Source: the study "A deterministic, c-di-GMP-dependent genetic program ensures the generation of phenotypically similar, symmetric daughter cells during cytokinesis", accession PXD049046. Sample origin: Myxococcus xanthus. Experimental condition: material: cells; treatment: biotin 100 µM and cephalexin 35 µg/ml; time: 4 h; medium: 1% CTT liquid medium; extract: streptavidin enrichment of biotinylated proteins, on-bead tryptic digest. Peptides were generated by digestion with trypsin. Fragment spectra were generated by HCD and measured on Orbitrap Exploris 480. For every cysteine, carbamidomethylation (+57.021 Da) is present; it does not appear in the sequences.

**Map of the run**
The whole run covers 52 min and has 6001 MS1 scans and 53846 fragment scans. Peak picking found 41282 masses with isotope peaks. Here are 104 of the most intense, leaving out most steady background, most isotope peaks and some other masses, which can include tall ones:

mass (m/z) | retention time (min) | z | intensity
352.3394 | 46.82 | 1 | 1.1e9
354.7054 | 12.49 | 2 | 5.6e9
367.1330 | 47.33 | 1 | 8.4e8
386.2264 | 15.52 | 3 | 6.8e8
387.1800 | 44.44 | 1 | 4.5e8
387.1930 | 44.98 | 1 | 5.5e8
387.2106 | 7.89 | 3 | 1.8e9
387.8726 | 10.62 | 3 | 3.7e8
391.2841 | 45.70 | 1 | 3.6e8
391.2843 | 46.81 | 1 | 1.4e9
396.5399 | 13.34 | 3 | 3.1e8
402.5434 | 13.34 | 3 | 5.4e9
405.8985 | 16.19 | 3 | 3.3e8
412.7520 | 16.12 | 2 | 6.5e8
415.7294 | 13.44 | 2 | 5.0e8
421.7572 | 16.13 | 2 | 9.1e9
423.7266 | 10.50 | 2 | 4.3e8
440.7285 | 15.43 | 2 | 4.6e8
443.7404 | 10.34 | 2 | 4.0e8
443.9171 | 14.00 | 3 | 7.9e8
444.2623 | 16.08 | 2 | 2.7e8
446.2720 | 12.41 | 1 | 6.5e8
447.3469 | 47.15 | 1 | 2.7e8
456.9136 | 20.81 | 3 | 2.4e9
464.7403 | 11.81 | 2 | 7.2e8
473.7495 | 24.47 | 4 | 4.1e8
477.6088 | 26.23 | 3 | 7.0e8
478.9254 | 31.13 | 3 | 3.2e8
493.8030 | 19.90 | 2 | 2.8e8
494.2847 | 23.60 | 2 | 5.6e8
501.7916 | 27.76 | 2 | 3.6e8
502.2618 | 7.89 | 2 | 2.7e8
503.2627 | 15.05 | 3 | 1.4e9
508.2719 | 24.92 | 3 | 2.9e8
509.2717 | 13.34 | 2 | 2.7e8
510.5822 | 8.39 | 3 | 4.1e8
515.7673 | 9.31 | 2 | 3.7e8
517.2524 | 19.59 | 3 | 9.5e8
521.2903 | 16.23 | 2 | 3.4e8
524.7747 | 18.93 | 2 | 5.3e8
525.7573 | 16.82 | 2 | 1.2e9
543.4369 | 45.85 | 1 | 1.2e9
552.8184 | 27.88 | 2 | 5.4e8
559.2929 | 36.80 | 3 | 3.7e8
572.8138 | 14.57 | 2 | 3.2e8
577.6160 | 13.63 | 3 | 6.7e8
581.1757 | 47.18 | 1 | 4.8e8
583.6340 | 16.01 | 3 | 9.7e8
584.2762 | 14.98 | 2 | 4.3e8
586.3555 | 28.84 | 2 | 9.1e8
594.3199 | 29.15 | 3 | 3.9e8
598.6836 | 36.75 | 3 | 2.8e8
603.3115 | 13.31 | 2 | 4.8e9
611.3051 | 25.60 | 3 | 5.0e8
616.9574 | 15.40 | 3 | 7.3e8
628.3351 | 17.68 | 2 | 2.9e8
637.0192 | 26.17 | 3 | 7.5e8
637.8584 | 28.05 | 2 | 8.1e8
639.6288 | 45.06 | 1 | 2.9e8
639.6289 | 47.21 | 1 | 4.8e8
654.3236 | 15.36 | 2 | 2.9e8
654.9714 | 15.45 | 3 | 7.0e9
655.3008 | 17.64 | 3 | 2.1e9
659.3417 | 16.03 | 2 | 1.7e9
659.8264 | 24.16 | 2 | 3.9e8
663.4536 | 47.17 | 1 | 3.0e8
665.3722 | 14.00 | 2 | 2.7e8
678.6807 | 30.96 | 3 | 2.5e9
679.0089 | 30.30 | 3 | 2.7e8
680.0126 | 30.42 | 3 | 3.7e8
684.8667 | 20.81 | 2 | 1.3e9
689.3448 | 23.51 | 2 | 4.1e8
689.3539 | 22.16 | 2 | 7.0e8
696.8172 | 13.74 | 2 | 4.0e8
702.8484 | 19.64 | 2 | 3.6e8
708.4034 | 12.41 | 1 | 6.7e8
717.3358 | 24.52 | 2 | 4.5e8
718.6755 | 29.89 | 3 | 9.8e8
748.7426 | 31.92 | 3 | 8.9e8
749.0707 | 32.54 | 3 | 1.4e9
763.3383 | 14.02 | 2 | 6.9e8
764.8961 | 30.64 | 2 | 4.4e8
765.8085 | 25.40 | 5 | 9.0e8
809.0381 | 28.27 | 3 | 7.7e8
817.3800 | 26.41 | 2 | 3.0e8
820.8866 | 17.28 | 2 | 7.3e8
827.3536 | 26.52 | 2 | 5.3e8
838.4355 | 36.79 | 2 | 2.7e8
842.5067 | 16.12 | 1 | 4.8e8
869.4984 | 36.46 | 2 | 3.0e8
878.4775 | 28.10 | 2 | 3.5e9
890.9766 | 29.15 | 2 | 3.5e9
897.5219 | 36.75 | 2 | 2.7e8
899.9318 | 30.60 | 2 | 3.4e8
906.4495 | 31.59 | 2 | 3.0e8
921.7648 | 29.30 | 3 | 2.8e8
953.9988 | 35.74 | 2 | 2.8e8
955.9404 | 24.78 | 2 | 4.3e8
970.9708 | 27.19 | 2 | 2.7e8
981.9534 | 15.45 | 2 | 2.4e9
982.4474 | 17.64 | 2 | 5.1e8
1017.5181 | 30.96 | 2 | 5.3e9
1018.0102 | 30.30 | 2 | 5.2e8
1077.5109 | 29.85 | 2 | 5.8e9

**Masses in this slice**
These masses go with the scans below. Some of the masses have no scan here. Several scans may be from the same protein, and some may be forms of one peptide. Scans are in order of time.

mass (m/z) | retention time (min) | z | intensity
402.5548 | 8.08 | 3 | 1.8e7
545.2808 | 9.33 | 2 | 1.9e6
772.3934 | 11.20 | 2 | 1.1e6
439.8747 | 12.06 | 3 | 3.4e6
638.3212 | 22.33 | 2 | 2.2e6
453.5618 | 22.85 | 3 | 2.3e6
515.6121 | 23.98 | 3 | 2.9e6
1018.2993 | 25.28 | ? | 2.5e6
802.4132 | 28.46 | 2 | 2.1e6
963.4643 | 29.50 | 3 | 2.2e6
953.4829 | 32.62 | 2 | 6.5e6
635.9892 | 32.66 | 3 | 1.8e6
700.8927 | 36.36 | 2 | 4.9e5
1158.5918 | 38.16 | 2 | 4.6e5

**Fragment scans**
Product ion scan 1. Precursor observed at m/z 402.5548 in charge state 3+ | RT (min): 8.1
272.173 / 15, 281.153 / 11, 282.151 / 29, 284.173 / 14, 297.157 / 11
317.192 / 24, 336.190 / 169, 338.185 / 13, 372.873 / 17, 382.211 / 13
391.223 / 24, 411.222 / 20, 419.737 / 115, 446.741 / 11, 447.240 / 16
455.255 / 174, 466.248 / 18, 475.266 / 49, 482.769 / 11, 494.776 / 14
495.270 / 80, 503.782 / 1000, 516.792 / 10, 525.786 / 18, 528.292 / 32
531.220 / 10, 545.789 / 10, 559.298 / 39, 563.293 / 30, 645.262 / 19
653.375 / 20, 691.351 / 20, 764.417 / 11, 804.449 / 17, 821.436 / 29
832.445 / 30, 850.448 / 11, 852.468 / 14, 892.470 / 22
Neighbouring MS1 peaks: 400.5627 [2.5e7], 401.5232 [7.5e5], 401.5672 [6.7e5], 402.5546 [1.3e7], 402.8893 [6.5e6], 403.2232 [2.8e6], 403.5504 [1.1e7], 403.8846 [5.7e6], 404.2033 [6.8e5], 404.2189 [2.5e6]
Leading candidate: AQPAGPRPNAAR
Probability: 99%
Competing matches: none in contention
Identified fragments: 317.192 -> y3 +AAR, 528.292 -> y5 +PN, 391.223 -> y7++ +PR, 419.737 -> y8++ +G, 455.255 -> y9++ +A, 503.782 -> y10++ +P, 336.190 -> y10+++, 297.157 -> b3 +AQP, 764.417 -> y7-NH3, 821.436 -> y8-NH3, 411.222 -> y8-NH3++, 892.470 -> y9-NH3, 446.741 -> y9-NH3++, 495.270 -> y10-NH3++, 559.298 -> y11-NH3++

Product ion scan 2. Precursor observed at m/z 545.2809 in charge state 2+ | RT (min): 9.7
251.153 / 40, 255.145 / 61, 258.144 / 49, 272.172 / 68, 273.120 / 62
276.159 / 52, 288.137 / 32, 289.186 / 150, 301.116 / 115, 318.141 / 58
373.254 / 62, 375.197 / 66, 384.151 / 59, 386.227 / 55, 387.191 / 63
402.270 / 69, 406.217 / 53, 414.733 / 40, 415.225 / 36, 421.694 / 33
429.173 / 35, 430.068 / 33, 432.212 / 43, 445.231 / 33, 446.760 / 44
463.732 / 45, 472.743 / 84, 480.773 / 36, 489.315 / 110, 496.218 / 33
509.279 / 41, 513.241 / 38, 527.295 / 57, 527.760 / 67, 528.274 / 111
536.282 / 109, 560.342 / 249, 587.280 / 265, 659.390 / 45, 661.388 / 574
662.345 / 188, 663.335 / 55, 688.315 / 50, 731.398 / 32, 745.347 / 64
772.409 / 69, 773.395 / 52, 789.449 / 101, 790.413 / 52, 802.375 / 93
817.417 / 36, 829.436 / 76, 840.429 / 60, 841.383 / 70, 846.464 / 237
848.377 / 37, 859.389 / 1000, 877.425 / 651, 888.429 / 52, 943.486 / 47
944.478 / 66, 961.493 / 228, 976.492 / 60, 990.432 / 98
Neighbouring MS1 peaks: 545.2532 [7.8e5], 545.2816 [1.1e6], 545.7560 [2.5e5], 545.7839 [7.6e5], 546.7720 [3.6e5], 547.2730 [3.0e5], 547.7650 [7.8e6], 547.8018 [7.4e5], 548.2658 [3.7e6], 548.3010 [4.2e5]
Leading candidate: GADGQTASLAAK
Probability: 99%
Competing matches: none in contention
Identified fragments: 289.186 -> y3 +AAK, 402.270 -> y4 +L, 560.342 -> y6 +AS, 661.388 -> y7 +T, 789.449 -> y8 +Q, 846.464 -> y9 +G, 961.493 -> y10 +D, 301.116 -> b4, 429.173 -> b5 +Q, 772.409 -> y8-NH3, 386.227 -> y8-H2O++, 829.436 -> y9-NH3, 414.733 -> y9-H2O++, 415.225 -> y9-NH3++, 943.486 -> y10-H2O, 944.478 -> y10-NH3, 472.743 -> y10-NH3++, 273.120 -> a4, 536.282 -> prec-H2O++
Likely also present: VMGGGTPDEAR, charge 2, m/z 545.25; its peaks: 288.137 -> b3, 375.197 -> y3, 587.280 -> y5, 745.347 -> y7, 859.389 -> y9, 990.432 -> y10

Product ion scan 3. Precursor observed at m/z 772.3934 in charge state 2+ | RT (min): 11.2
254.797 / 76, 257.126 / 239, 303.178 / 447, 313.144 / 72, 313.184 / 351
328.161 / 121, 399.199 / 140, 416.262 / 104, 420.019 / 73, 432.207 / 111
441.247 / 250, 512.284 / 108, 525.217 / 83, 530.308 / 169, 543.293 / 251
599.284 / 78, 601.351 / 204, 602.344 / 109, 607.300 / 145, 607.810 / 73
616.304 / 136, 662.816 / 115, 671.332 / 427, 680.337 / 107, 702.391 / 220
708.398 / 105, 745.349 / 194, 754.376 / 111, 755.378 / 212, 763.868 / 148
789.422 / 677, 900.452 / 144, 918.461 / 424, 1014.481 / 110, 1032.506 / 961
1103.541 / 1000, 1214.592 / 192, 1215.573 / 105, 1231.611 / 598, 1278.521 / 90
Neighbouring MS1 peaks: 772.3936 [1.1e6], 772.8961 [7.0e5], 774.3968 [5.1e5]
Leading candidate: IAQQANESTANIGAR
Probability: 99%
Competing matches: none in contention
Identified fragments: 303.178 -> y3 +GAR, 416.262 -> y4 +I, 530.308 -> y5 +N, 601.351 -> y6 +A, 702.391 -> y7 +T, 789.422 -> y8 +S, 918.461 -> y9 +E, 1032.506 -> y10 +N, 1103.541 -> y11 +A, 1231.611 -> y12 +Q, 616.304 -> y12++, 680.337 -> y13++ +Q, 313.184 -> b3 +IAQ, 441.247 -> b4 +Q, 512.284 -> b5 +A, 755.378 -> b7 +NE, 1014.481 -> b10 +STA, 900.452 -> y9-H2O, 1214.592 -> y12-NH3, 607.300 -> y12-H2O++, 671.332 -> y13-H2O++, 257.126 -> QQ internal, 328.161 -> AQQ internal, 399.199 -> AQQA internal

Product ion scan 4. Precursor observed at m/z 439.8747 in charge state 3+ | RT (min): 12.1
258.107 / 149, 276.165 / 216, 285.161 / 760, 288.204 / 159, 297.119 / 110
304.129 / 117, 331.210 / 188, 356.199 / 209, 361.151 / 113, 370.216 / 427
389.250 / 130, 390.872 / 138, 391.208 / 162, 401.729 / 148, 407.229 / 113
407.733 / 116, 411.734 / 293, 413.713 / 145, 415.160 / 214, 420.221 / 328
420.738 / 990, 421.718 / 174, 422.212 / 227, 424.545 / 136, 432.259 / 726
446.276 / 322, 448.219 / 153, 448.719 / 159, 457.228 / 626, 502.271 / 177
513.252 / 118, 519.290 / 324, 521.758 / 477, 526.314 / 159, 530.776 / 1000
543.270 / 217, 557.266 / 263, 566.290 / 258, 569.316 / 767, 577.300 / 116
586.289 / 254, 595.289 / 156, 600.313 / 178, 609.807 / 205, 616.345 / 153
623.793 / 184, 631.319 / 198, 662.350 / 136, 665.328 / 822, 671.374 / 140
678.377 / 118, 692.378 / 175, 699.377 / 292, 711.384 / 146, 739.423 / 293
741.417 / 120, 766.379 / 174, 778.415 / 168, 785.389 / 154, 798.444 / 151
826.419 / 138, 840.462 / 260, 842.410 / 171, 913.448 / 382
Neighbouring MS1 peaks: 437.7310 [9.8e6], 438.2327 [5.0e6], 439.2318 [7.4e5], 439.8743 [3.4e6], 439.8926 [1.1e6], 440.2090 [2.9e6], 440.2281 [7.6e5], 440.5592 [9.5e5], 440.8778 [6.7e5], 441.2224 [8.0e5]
Leading candidate: AGEFSDGQHTLR
Probability: 90%
Competing matches: none in contention
Identified fragments: 288.204 -> y2 +LR, 389.250 -> y3 +T, 526.314 -> y4 +H, 711.384 -> y6 +GQ, 356.199 -> y6++, 826.419 -> y7 +D, 413.713 -> y7++, 913.448 -> y8 +S, 457.228 -> y8++, 595.289 -> y10++ +EF, 623.793 -> y11++ +G, 258.107 -> b3 +AGE, 448.219 -> y8-H2O++, 448.719 -> y8-NH3++, 521.758 -> y9-H2O++
Likely also present: LRGESGVVVSTGR, charge 3, m/z 439.58; its peaks: 420.221 -> y4, 519.290 -> y5, 600.313 -> b6, 699.377 -> b7, 798.444 -> b8

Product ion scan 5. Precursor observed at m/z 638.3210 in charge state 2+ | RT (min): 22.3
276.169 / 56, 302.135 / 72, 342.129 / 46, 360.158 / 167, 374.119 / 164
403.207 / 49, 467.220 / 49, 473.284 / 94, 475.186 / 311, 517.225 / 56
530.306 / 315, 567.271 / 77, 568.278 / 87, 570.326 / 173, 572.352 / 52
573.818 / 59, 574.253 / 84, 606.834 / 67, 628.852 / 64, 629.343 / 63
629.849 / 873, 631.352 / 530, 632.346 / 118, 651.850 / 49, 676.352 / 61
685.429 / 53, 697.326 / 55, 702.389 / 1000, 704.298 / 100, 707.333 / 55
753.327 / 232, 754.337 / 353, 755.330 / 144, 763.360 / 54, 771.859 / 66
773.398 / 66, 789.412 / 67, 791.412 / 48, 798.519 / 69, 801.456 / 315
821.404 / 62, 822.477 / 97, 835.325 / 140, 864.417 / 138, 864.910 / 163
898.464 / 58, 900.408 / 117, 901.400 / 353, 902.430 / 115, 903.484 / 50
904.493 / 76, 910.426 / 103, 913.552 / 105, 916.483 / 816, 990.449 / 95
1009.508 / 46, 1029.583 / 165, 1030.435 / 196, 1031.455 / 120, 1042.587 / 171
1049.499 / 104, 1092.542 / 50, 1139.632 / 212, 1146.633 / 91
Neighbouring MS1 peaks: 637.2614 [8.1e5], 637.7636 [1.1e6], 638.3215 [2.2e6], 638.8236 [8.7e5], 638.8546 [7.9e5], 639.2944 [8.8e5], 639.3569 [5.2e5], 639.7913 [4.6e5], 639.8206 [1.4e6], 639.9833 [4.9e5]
Leading candidate: DMIDVATGGQLR
Probability: 99%
Competing matches: none in contention
Identified fragments: 473.284 -> y4, 530.306 -> y5 +G, 631.352 -> y6 +T, 702.389 -> y7 +A, 801.456 -> y8 +V, 916.483 -> y9 +D, 360.158 -> b3 +DMI, 475.186 -> b4 +D, 574.253 -> b5 +V, 898.464 -> y9-H2O

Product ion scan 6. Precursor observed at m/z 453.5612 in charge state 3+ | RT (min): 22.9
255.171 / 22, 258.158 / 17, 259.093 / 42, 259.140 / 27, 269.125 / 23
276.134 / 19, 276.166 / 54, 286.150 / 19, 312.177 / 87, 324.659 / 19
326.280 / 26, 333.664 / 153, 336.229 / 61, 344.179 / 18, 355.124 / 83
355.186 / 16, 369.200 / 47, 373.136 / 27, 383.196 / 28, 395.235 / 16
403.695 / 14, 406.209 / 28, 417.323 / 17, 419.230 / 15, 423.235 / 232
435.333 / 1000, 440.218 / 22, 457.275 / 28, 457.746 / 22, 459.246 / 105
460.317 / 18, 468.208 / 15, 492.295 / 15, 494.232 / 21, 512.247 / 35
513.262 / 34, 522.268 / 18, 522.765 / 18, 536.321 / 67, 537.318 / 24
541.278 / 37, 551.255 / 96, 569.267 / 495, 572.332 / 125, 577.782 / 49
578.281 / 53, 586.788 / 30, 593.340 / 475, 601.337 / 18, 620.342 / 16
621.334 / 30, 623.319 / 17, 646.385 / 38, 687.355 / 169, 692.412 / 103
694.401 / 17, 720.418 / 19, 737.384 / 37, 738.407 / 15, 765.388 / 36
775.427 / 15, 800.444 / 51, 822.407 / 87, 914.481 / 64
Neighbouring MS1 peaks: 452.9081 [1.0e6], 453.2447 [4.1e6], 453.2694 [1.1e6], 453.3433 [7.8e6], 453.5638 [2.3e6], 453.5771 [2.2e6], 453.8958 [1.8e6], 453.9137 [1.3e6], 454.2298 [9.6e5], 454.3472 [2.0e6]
Leading candidate: SVEENLDLFHR
Probability: 99%
Competing matches: none in contention
Identified fragments: 312.177 -> y2 +HR, 459.246 -> y3 +F, 572.332 -> y4 +L, 687.355 -> y5 +D, 344.179 -> y5++, 800.444 -> y6 +L, 914.481 -> y7 +N, 457.746 -> y7++, 522.268 -> y8++ +E, 586.788 -> y9++ +E, 513.262 -> y8-H2O++, 577.782 -> y9-H2O++, 578.281 -> y9-NH3++, 522.765 -> y8++ M+1
Likely also present: ERPEGPVGLFTR, charge 3, m/z 453.24; its peaks: 276.166 -> y2, 286.150 -> b2, 423.235 -> y3, 512.247 -> b4, 536.321 -> y4, 569.267 -> b5, 593.340 -> y5, 692.412 -> y6, 765.388 -> b7, 822.407 -> b8

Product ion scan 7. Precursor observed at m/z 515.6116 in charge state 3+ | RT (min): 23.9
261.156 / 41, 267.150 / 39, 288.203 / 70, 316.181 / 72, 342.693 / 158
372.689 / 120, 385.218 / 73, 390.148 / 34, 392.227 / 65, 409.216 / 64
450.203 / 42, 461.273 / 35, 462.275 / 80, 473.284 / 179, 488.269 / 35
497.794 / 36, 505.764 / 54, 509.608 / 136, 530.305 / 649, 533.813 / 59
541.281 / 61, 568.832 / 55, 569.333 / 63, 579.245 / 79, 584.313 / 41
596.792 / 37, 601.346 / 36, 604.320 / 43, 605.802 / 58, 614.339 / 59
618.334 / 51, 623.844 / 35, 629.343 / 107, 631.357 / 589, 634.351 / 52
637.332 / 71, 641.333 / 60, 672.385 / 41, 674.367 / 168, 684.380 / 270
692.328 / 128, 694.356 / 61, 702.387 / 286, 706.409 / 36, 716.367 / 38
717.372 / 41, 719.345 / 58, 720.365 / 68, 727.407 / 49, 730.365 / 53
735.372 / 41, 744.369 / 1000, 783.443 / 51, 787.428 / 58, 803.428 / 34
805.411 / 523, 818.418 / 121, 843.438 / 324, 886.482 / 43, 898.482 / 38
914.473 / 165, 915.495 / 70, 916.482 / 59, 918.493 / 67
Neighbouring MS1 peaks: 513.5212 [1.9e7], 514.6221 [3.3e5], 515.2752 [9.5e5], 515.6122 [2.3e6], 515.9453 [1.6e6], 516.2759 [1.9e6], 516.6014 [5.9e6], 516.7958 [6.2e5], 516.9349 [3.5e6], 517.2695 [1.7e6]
Relative to scan 5, this peptide measures about 269.19 Da heavier. Recurring here: scan 5's y4, y5, y6, y7 and y9. Shifted by that mass: scan 5's b3 to 629.343 (b5 here), b4 to 744.369 (b6 here), b5 to 843.438 (b7 here).
Leading candidate: LRDMIDVATGGQLR
Probability: 99%
Competing matches: none in contention
Identified fragments: 288.203 -> y2 +LR, 473.284 -> y4 +GQ, 530.305 -> y5 +G, 631.357 -> y6 +T, 316.181 -> y6++, 702.387 -> y7 +A, 916.482 -> y9 +DV, 716.367 -> y13++, 385.218 -> b3 +LRD, 629.343 -> b5 +MI, 744.369 -> b6 +D, 372.689 -> b6++, 843.438 -> b7 +V, 914.473 -> b8 +A, 684.380 -> y7-H2O, 342.693 -> y7-H2O++, 783.443 -> y8-H2O, 392.227 -> y8-H2O++, 898.482 -> y9-H2O, 601.346 -> a5, 886.482 -> a8, 509.608 -> prec-H2O+++
Likely also present: IILIEGMDK, charge 2, m/z 516.29; its peaks: 450.203 -> y4, 579.245 -> y5, 692.328 -> y6, 805.411 -> y7, 918.493 -> y8

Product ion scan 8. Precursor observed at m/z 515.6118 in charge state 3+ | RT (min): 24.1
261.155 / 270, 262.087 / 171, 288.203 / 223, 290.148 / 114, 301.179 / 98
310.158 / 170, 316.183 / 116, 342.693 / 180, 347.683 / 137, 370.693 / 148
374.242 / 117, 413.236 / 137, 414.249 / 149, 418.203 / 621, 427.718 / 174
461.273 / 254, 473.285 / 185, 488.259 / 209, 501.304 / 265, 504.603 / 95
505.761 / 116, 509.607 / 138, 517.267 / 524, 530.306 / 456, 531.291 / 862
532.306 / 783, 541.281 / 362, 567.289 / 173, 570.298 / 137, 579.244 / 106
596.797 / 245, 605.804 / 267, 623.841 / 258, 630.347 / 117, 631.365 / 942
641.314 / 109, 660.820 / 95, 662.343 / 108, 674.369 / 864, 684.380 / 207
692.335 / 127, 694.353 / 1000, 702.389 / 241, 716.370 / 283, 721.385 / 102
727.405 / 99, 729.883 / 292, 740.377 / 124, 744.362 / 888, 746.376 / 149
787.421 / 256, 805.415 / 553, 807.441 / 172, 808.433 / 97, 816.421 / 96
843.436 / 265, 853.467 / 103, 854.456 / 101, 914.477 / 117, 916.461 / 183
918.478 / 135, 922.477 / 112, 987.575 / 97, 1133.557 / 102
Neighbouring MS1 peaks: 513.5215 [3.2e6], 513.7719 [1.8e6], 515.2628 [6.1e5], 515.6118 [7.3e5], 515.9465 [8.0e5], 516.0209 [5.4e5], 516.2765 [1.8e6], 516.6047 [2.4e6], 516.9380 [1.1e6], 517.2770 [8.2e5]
Same precursor as scan 7 and at about the same time. Recurring here: that scan's b7, b8, y2, y4, y5, y6++, y7 and y13++.
Leading candidate: LRDMIDVATGGQLR
Probability: 99%
Competing matches: none in contention
Identified fragments: 288.203 -> y2 +LR, 473.285 -> y4 +GQ, 530.306 -> y5 +G, 316.183 -> y6++ +T, 702.389 -> y7 +A, 716.370 -> y13++, 744.362 -> b6, 843.436 -> b7 +V, 914.477 -> b8 +A, 684.380 -> y7-H2O, 342.693 -> y7-H2O++, 509.607 -> prec-H2O+++

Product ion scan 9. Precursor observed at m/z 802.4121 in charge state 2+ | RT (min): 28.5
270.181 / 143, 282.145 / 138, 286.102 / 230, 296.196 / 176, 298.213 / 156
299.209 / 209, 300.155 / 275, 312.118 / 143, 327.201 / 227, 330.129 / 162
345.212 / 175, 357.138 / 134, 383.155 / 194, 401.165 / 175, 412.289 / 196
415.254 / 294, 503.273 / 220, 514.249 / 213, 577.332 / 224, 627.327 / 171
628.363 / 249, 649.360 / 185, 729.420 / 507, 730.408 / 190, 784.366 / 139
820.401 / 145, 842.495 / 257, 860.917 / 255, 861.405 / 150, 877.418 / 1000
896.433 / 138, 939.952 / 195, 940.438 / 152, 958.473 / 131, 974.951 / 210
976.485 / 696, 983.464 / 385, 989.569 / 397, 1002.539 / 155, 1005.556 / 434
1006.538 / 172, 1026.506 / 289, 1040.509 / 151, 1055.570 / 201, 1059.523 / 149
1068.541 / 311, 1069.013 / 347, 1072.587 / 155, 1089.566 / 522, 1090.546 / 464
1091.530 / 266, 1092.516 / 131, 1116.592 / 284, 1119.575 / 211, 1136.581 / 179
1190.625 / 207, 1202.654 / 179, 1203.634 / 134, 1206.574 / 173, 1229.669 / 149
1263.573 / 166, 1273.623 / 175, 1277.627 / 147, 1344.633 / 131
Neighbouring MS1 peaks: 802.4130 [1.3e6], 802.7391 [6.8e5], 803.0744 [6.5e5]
Leading candidate: EEAALLVGTWTGEAR as its M+1 isotope
Probability: 90%
Competing matches: none in contention
Identified fragments: 820.401 -> y7, 877.418 -> y8 +G, 976.485 -> y9 +V, 1089.566 -> y10 +L, 1202.654 -> y11 +L, 330.129 -> b3 +EEA, 401.165 -> b4 +A, 514.249 -> b5 +L, 627.327 -> b6 +L, 958.473 -> y9-H2O, 312.118 -> b3-H2O, 383.155 -> b4-H2O, 270.181 -> LVG internal, 298.213 -> ALL internal

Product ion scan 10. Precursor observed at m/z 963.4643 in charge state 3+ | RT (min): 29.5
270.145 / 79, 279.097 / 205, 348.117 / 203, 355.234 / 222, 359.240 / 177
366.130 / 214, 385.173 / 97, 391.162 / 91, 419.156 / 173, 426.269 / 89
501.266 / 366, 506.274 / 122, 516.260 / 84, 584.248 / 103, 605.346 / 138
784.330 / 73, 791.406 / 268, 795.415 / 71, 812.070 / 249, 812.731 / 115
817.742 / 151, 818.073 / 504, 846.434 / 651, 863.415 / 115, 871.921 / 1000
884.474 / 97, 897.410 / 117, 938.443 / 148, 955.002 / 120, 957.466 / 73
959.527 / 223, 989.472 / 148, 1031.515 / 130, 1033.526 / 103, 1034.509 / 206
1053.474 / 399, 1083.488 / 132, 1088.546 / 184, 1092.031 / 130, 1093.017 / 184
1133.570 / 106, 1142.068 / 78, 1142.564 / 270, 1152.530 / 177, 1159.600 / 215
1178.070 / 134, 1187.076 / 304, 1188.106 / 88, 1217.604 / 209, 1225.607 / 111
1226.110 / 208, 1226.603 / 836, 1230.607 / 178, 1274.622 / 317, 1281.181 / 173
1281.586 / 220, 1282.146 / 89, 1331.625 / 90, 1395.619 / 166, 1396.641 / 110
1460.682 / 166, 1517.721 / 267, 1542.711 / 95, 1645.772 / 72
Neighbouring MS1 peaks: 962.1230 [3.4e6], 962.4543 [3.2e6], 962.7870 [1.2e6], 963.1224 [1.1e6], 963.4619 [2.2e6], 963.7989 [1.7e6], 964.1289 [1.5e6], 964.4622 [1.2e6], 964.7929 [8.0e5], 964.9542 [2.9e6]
Leading candidate: LIQAQSTAAM[Oxidation]LTTFNEVDM[Dioxidation]GEVMALR
Probability: 25%
Competing matches: LIQAQSTAAM[Oxidation]LTTFNEVDMGEVM[Dioxidation]ALR 15%; something unlisted 60%
Identified fragments (first sequence): 359.240 -> y3 +ALR, 938.443 -> y8, 1053.474 -> y9 +D, 1152.530 -> y10 +V, 1281.586 -> y11 +E, 1395.619 -> y12 +N, 1542.711 -> y13 +F, 1331.625 -> y24++, 355.234 -> b3 +LIQ, 426.269 -> b4 +A, 884.474 -> b9, 1031.515 -> b10 +M[Oxidation], 957.466 -> prec-H2O+++

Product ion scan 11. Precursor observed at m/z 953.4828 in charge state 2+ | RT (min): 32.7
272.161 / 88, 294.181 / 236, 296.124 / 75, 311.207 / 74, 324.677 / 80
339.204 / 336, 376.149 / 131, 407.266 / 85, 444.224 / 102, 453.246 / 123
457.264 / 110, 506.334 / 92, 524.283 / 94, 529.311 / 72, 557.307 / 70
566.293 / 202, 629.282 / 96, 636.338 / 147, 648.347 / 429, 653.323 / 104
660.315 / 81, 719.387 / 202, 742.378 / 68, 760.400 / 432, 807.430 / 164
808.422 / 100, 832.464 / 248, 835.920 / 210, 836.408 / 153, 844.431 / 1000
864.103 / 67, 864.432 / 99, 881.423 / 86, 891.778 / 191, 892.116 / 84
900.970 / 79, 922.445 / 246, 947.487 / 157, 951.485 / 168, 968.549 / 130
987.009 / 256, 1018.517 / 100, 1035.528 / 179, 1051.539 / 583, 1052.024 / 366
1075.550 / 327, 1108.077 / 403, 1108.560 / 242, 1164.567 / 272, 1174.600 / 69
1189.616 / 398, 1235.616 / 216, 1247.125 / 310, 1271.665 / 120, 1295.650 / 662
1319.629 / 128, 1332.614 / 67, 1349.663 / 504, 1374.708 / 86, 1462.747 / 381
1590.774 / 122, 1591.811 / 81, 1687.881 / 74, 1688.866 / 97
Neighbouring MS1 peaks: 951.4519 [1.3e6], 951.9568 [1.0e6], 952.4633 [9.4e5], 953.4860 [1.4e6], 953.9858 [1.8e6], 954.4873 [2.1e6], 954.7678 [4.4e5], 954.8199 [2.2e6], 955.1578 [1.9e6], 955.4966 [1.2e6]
Leading candidate: AFPQINAEIDGEDVIFK
Probability: 99%
Competing matches: none in contention
Identified fragments: 294.181 -> y2 +FK, 407.266 -> y3 +I, 506.334 -> y4 +V, 807.430 -> y7 +GED, 922.445 -> y8 +D, 1035.528 -> y9 +I, 1164.567 -> y10 +E, 1235.616 -> y11 +A, 1349.663 -> y12 +N, 1462.747 -> y13 +I, 1687.881 -> y15 +PQ, 844.431 -> y15++, 444.224 -> b4, 557.307 -> b5 +I, 742.378 -> b7 +NA, 1018.517 -> y9-NH3, 1332.614 -> y12-NH3, 835.920 -> y15-NH3++, 529.311 -> a5, 339.204 -> PQI internal, 453.246 -> PQIN internal, 524.283 -> PQINA internal, 653.323 -> PQINAE internal

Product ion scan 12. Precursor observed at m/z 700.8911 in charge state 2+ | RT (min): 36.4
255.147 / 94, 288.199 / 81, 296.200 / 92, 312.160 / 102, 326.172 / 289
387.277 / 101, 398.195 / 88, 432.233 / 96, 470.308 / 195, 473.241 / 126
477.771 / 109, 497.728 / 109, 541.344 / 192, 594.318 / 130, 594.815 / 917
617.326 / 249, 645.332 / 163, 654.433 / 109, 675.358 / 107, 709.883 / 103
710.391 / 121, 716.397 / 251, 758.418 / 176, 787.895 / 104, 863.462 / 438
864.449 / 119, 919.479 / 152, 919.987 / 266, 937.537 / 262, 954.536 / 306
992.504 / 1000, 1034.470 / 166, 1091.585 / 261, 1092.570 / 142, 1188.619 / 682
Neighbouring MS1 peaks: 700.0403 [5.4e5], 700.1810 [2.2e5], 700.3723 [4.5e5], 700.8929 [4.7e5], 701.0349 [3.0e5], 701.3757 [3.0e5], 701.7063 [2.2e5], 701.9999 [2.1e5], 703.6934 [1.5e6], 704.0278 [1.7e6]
Leading candidate: IVPVEFVDDVLR
Probability: 99%
Competing matches: none in contention
Identified fragments: 288.199 -> y2 +LR, 387.277 -> y3 +V, 617.326 -> y5 +DD, 716.397 -> y6 +V, 863.462 -> y7 +F, 432.233 -> y7++, 992.504 -> y8 +E, 1091.585 -> y9 +V, 1188.619 -> y10 +P, 594.815 -> y10++, 326.172 -> PVE internal, 473.241 -> PVEF internal

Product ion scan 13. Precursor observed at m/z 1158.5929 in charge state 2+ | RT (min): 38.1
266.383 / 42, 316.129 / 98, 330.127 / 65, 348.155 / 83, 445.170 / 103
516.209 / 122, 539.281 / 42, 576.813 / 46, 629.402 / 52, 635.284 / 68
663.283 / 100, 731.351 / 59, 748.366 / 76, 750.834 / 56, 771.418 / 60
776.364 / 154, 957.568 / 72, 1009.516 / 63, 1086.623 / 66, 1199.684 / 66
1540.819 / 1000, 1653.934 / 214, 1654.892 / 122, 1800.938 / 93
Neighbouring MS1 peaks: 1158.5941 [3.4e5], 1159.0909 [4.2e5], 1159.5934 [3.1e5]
Leading candidate: WEEAFLPDELETQVAALQVK
Probability: 90%
Competing matches: none in contention
Identified fragments: 629.402 -> y6, 957.568 -> y9 +TQV, 1086.623 -> y10 +E, 1199.684 -> y11 +L, 1540.819 -> y14 +PDE, 1653.934 -> y15 +L, 316.129 -> b2 +WE, 445.170 -> b3 +E, 516.209 -> b4 +A, 663.283 -> b5 +F, 776.364 -> b6 +L, 635.284 -> a5, 748.366 -> a6, 330.127 -> EEA internal, 348.155 -> EAF internal

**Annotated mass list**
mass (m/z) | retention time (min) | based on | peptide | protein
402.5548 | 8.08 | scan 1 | AQPAGPRPNAAR | sucB
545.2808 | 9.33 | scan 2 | GADGQTASLAAK | Membrane protein (Q1D376)
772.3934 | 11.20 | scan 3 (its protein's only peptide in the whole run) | IAQQANESTANIGAR | hslU (rests on one peptide)
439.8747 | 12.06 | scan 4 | AGEFSDGQHTLR | glnS
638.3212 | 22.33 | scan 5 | DMIDVATGGQLR | Membrane protein (Q1D376)
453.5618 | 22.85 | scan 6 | SVEENLDLFHR | glnS
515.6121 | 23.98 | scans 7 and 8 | LRDMIDVATGGQLR | Membrane protein (Q1D376)
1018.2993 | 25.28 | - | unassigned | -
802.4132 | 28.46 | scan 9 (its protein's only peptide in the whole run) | EEAALLVGTWTGEAR as its M+1 isotope | WD domain G-beta repeat/PBS lyase HEAT-like repeat protein (Q1DFZ8) (rests on one peptide)
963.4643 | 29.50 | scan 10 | LIQAQSTAAM[Oxidation]LTTFNEVDM[Dioxidation]GEVMALR (only a guess) | sucB, if the peptide is right
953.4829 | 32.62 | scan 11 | AFPQINAEIDGEDVIFK | sucB
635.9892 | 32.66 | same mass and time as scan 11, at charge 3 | AFPQINAEIDGEDVIFK | sucB
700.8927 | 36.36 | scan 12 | IVPVEFVDDVLR | lon1
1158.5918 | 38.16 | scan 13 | WEEAFLPDELETQVAALQVK | Membrane protein (Q1D376)

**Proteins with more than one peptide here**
- Scans 1 and 11: 2 peptides of Dihydrolipoyllysine-residue succinyltransferase component of 2-oxoglutarate dehydrogenase complex (sucB, Q1CZK2). These scans cover residues 157-168 and 241-257 of its 398 residues. Scan 10 may belong here too.
- Scans 2, 5, 7, 8 and 13: 4 peptides of Membrane protein (MXAN_4735, Q1D376). These scans cover residues 135-148 and 192-223 of its 415 residues.
- Scans 4 and 6: 2 peptides of Glutamine--tRNA ligase (glnS, Q1D9U0). These scans cover residues 152-162 and 165-176 of its 562 residues.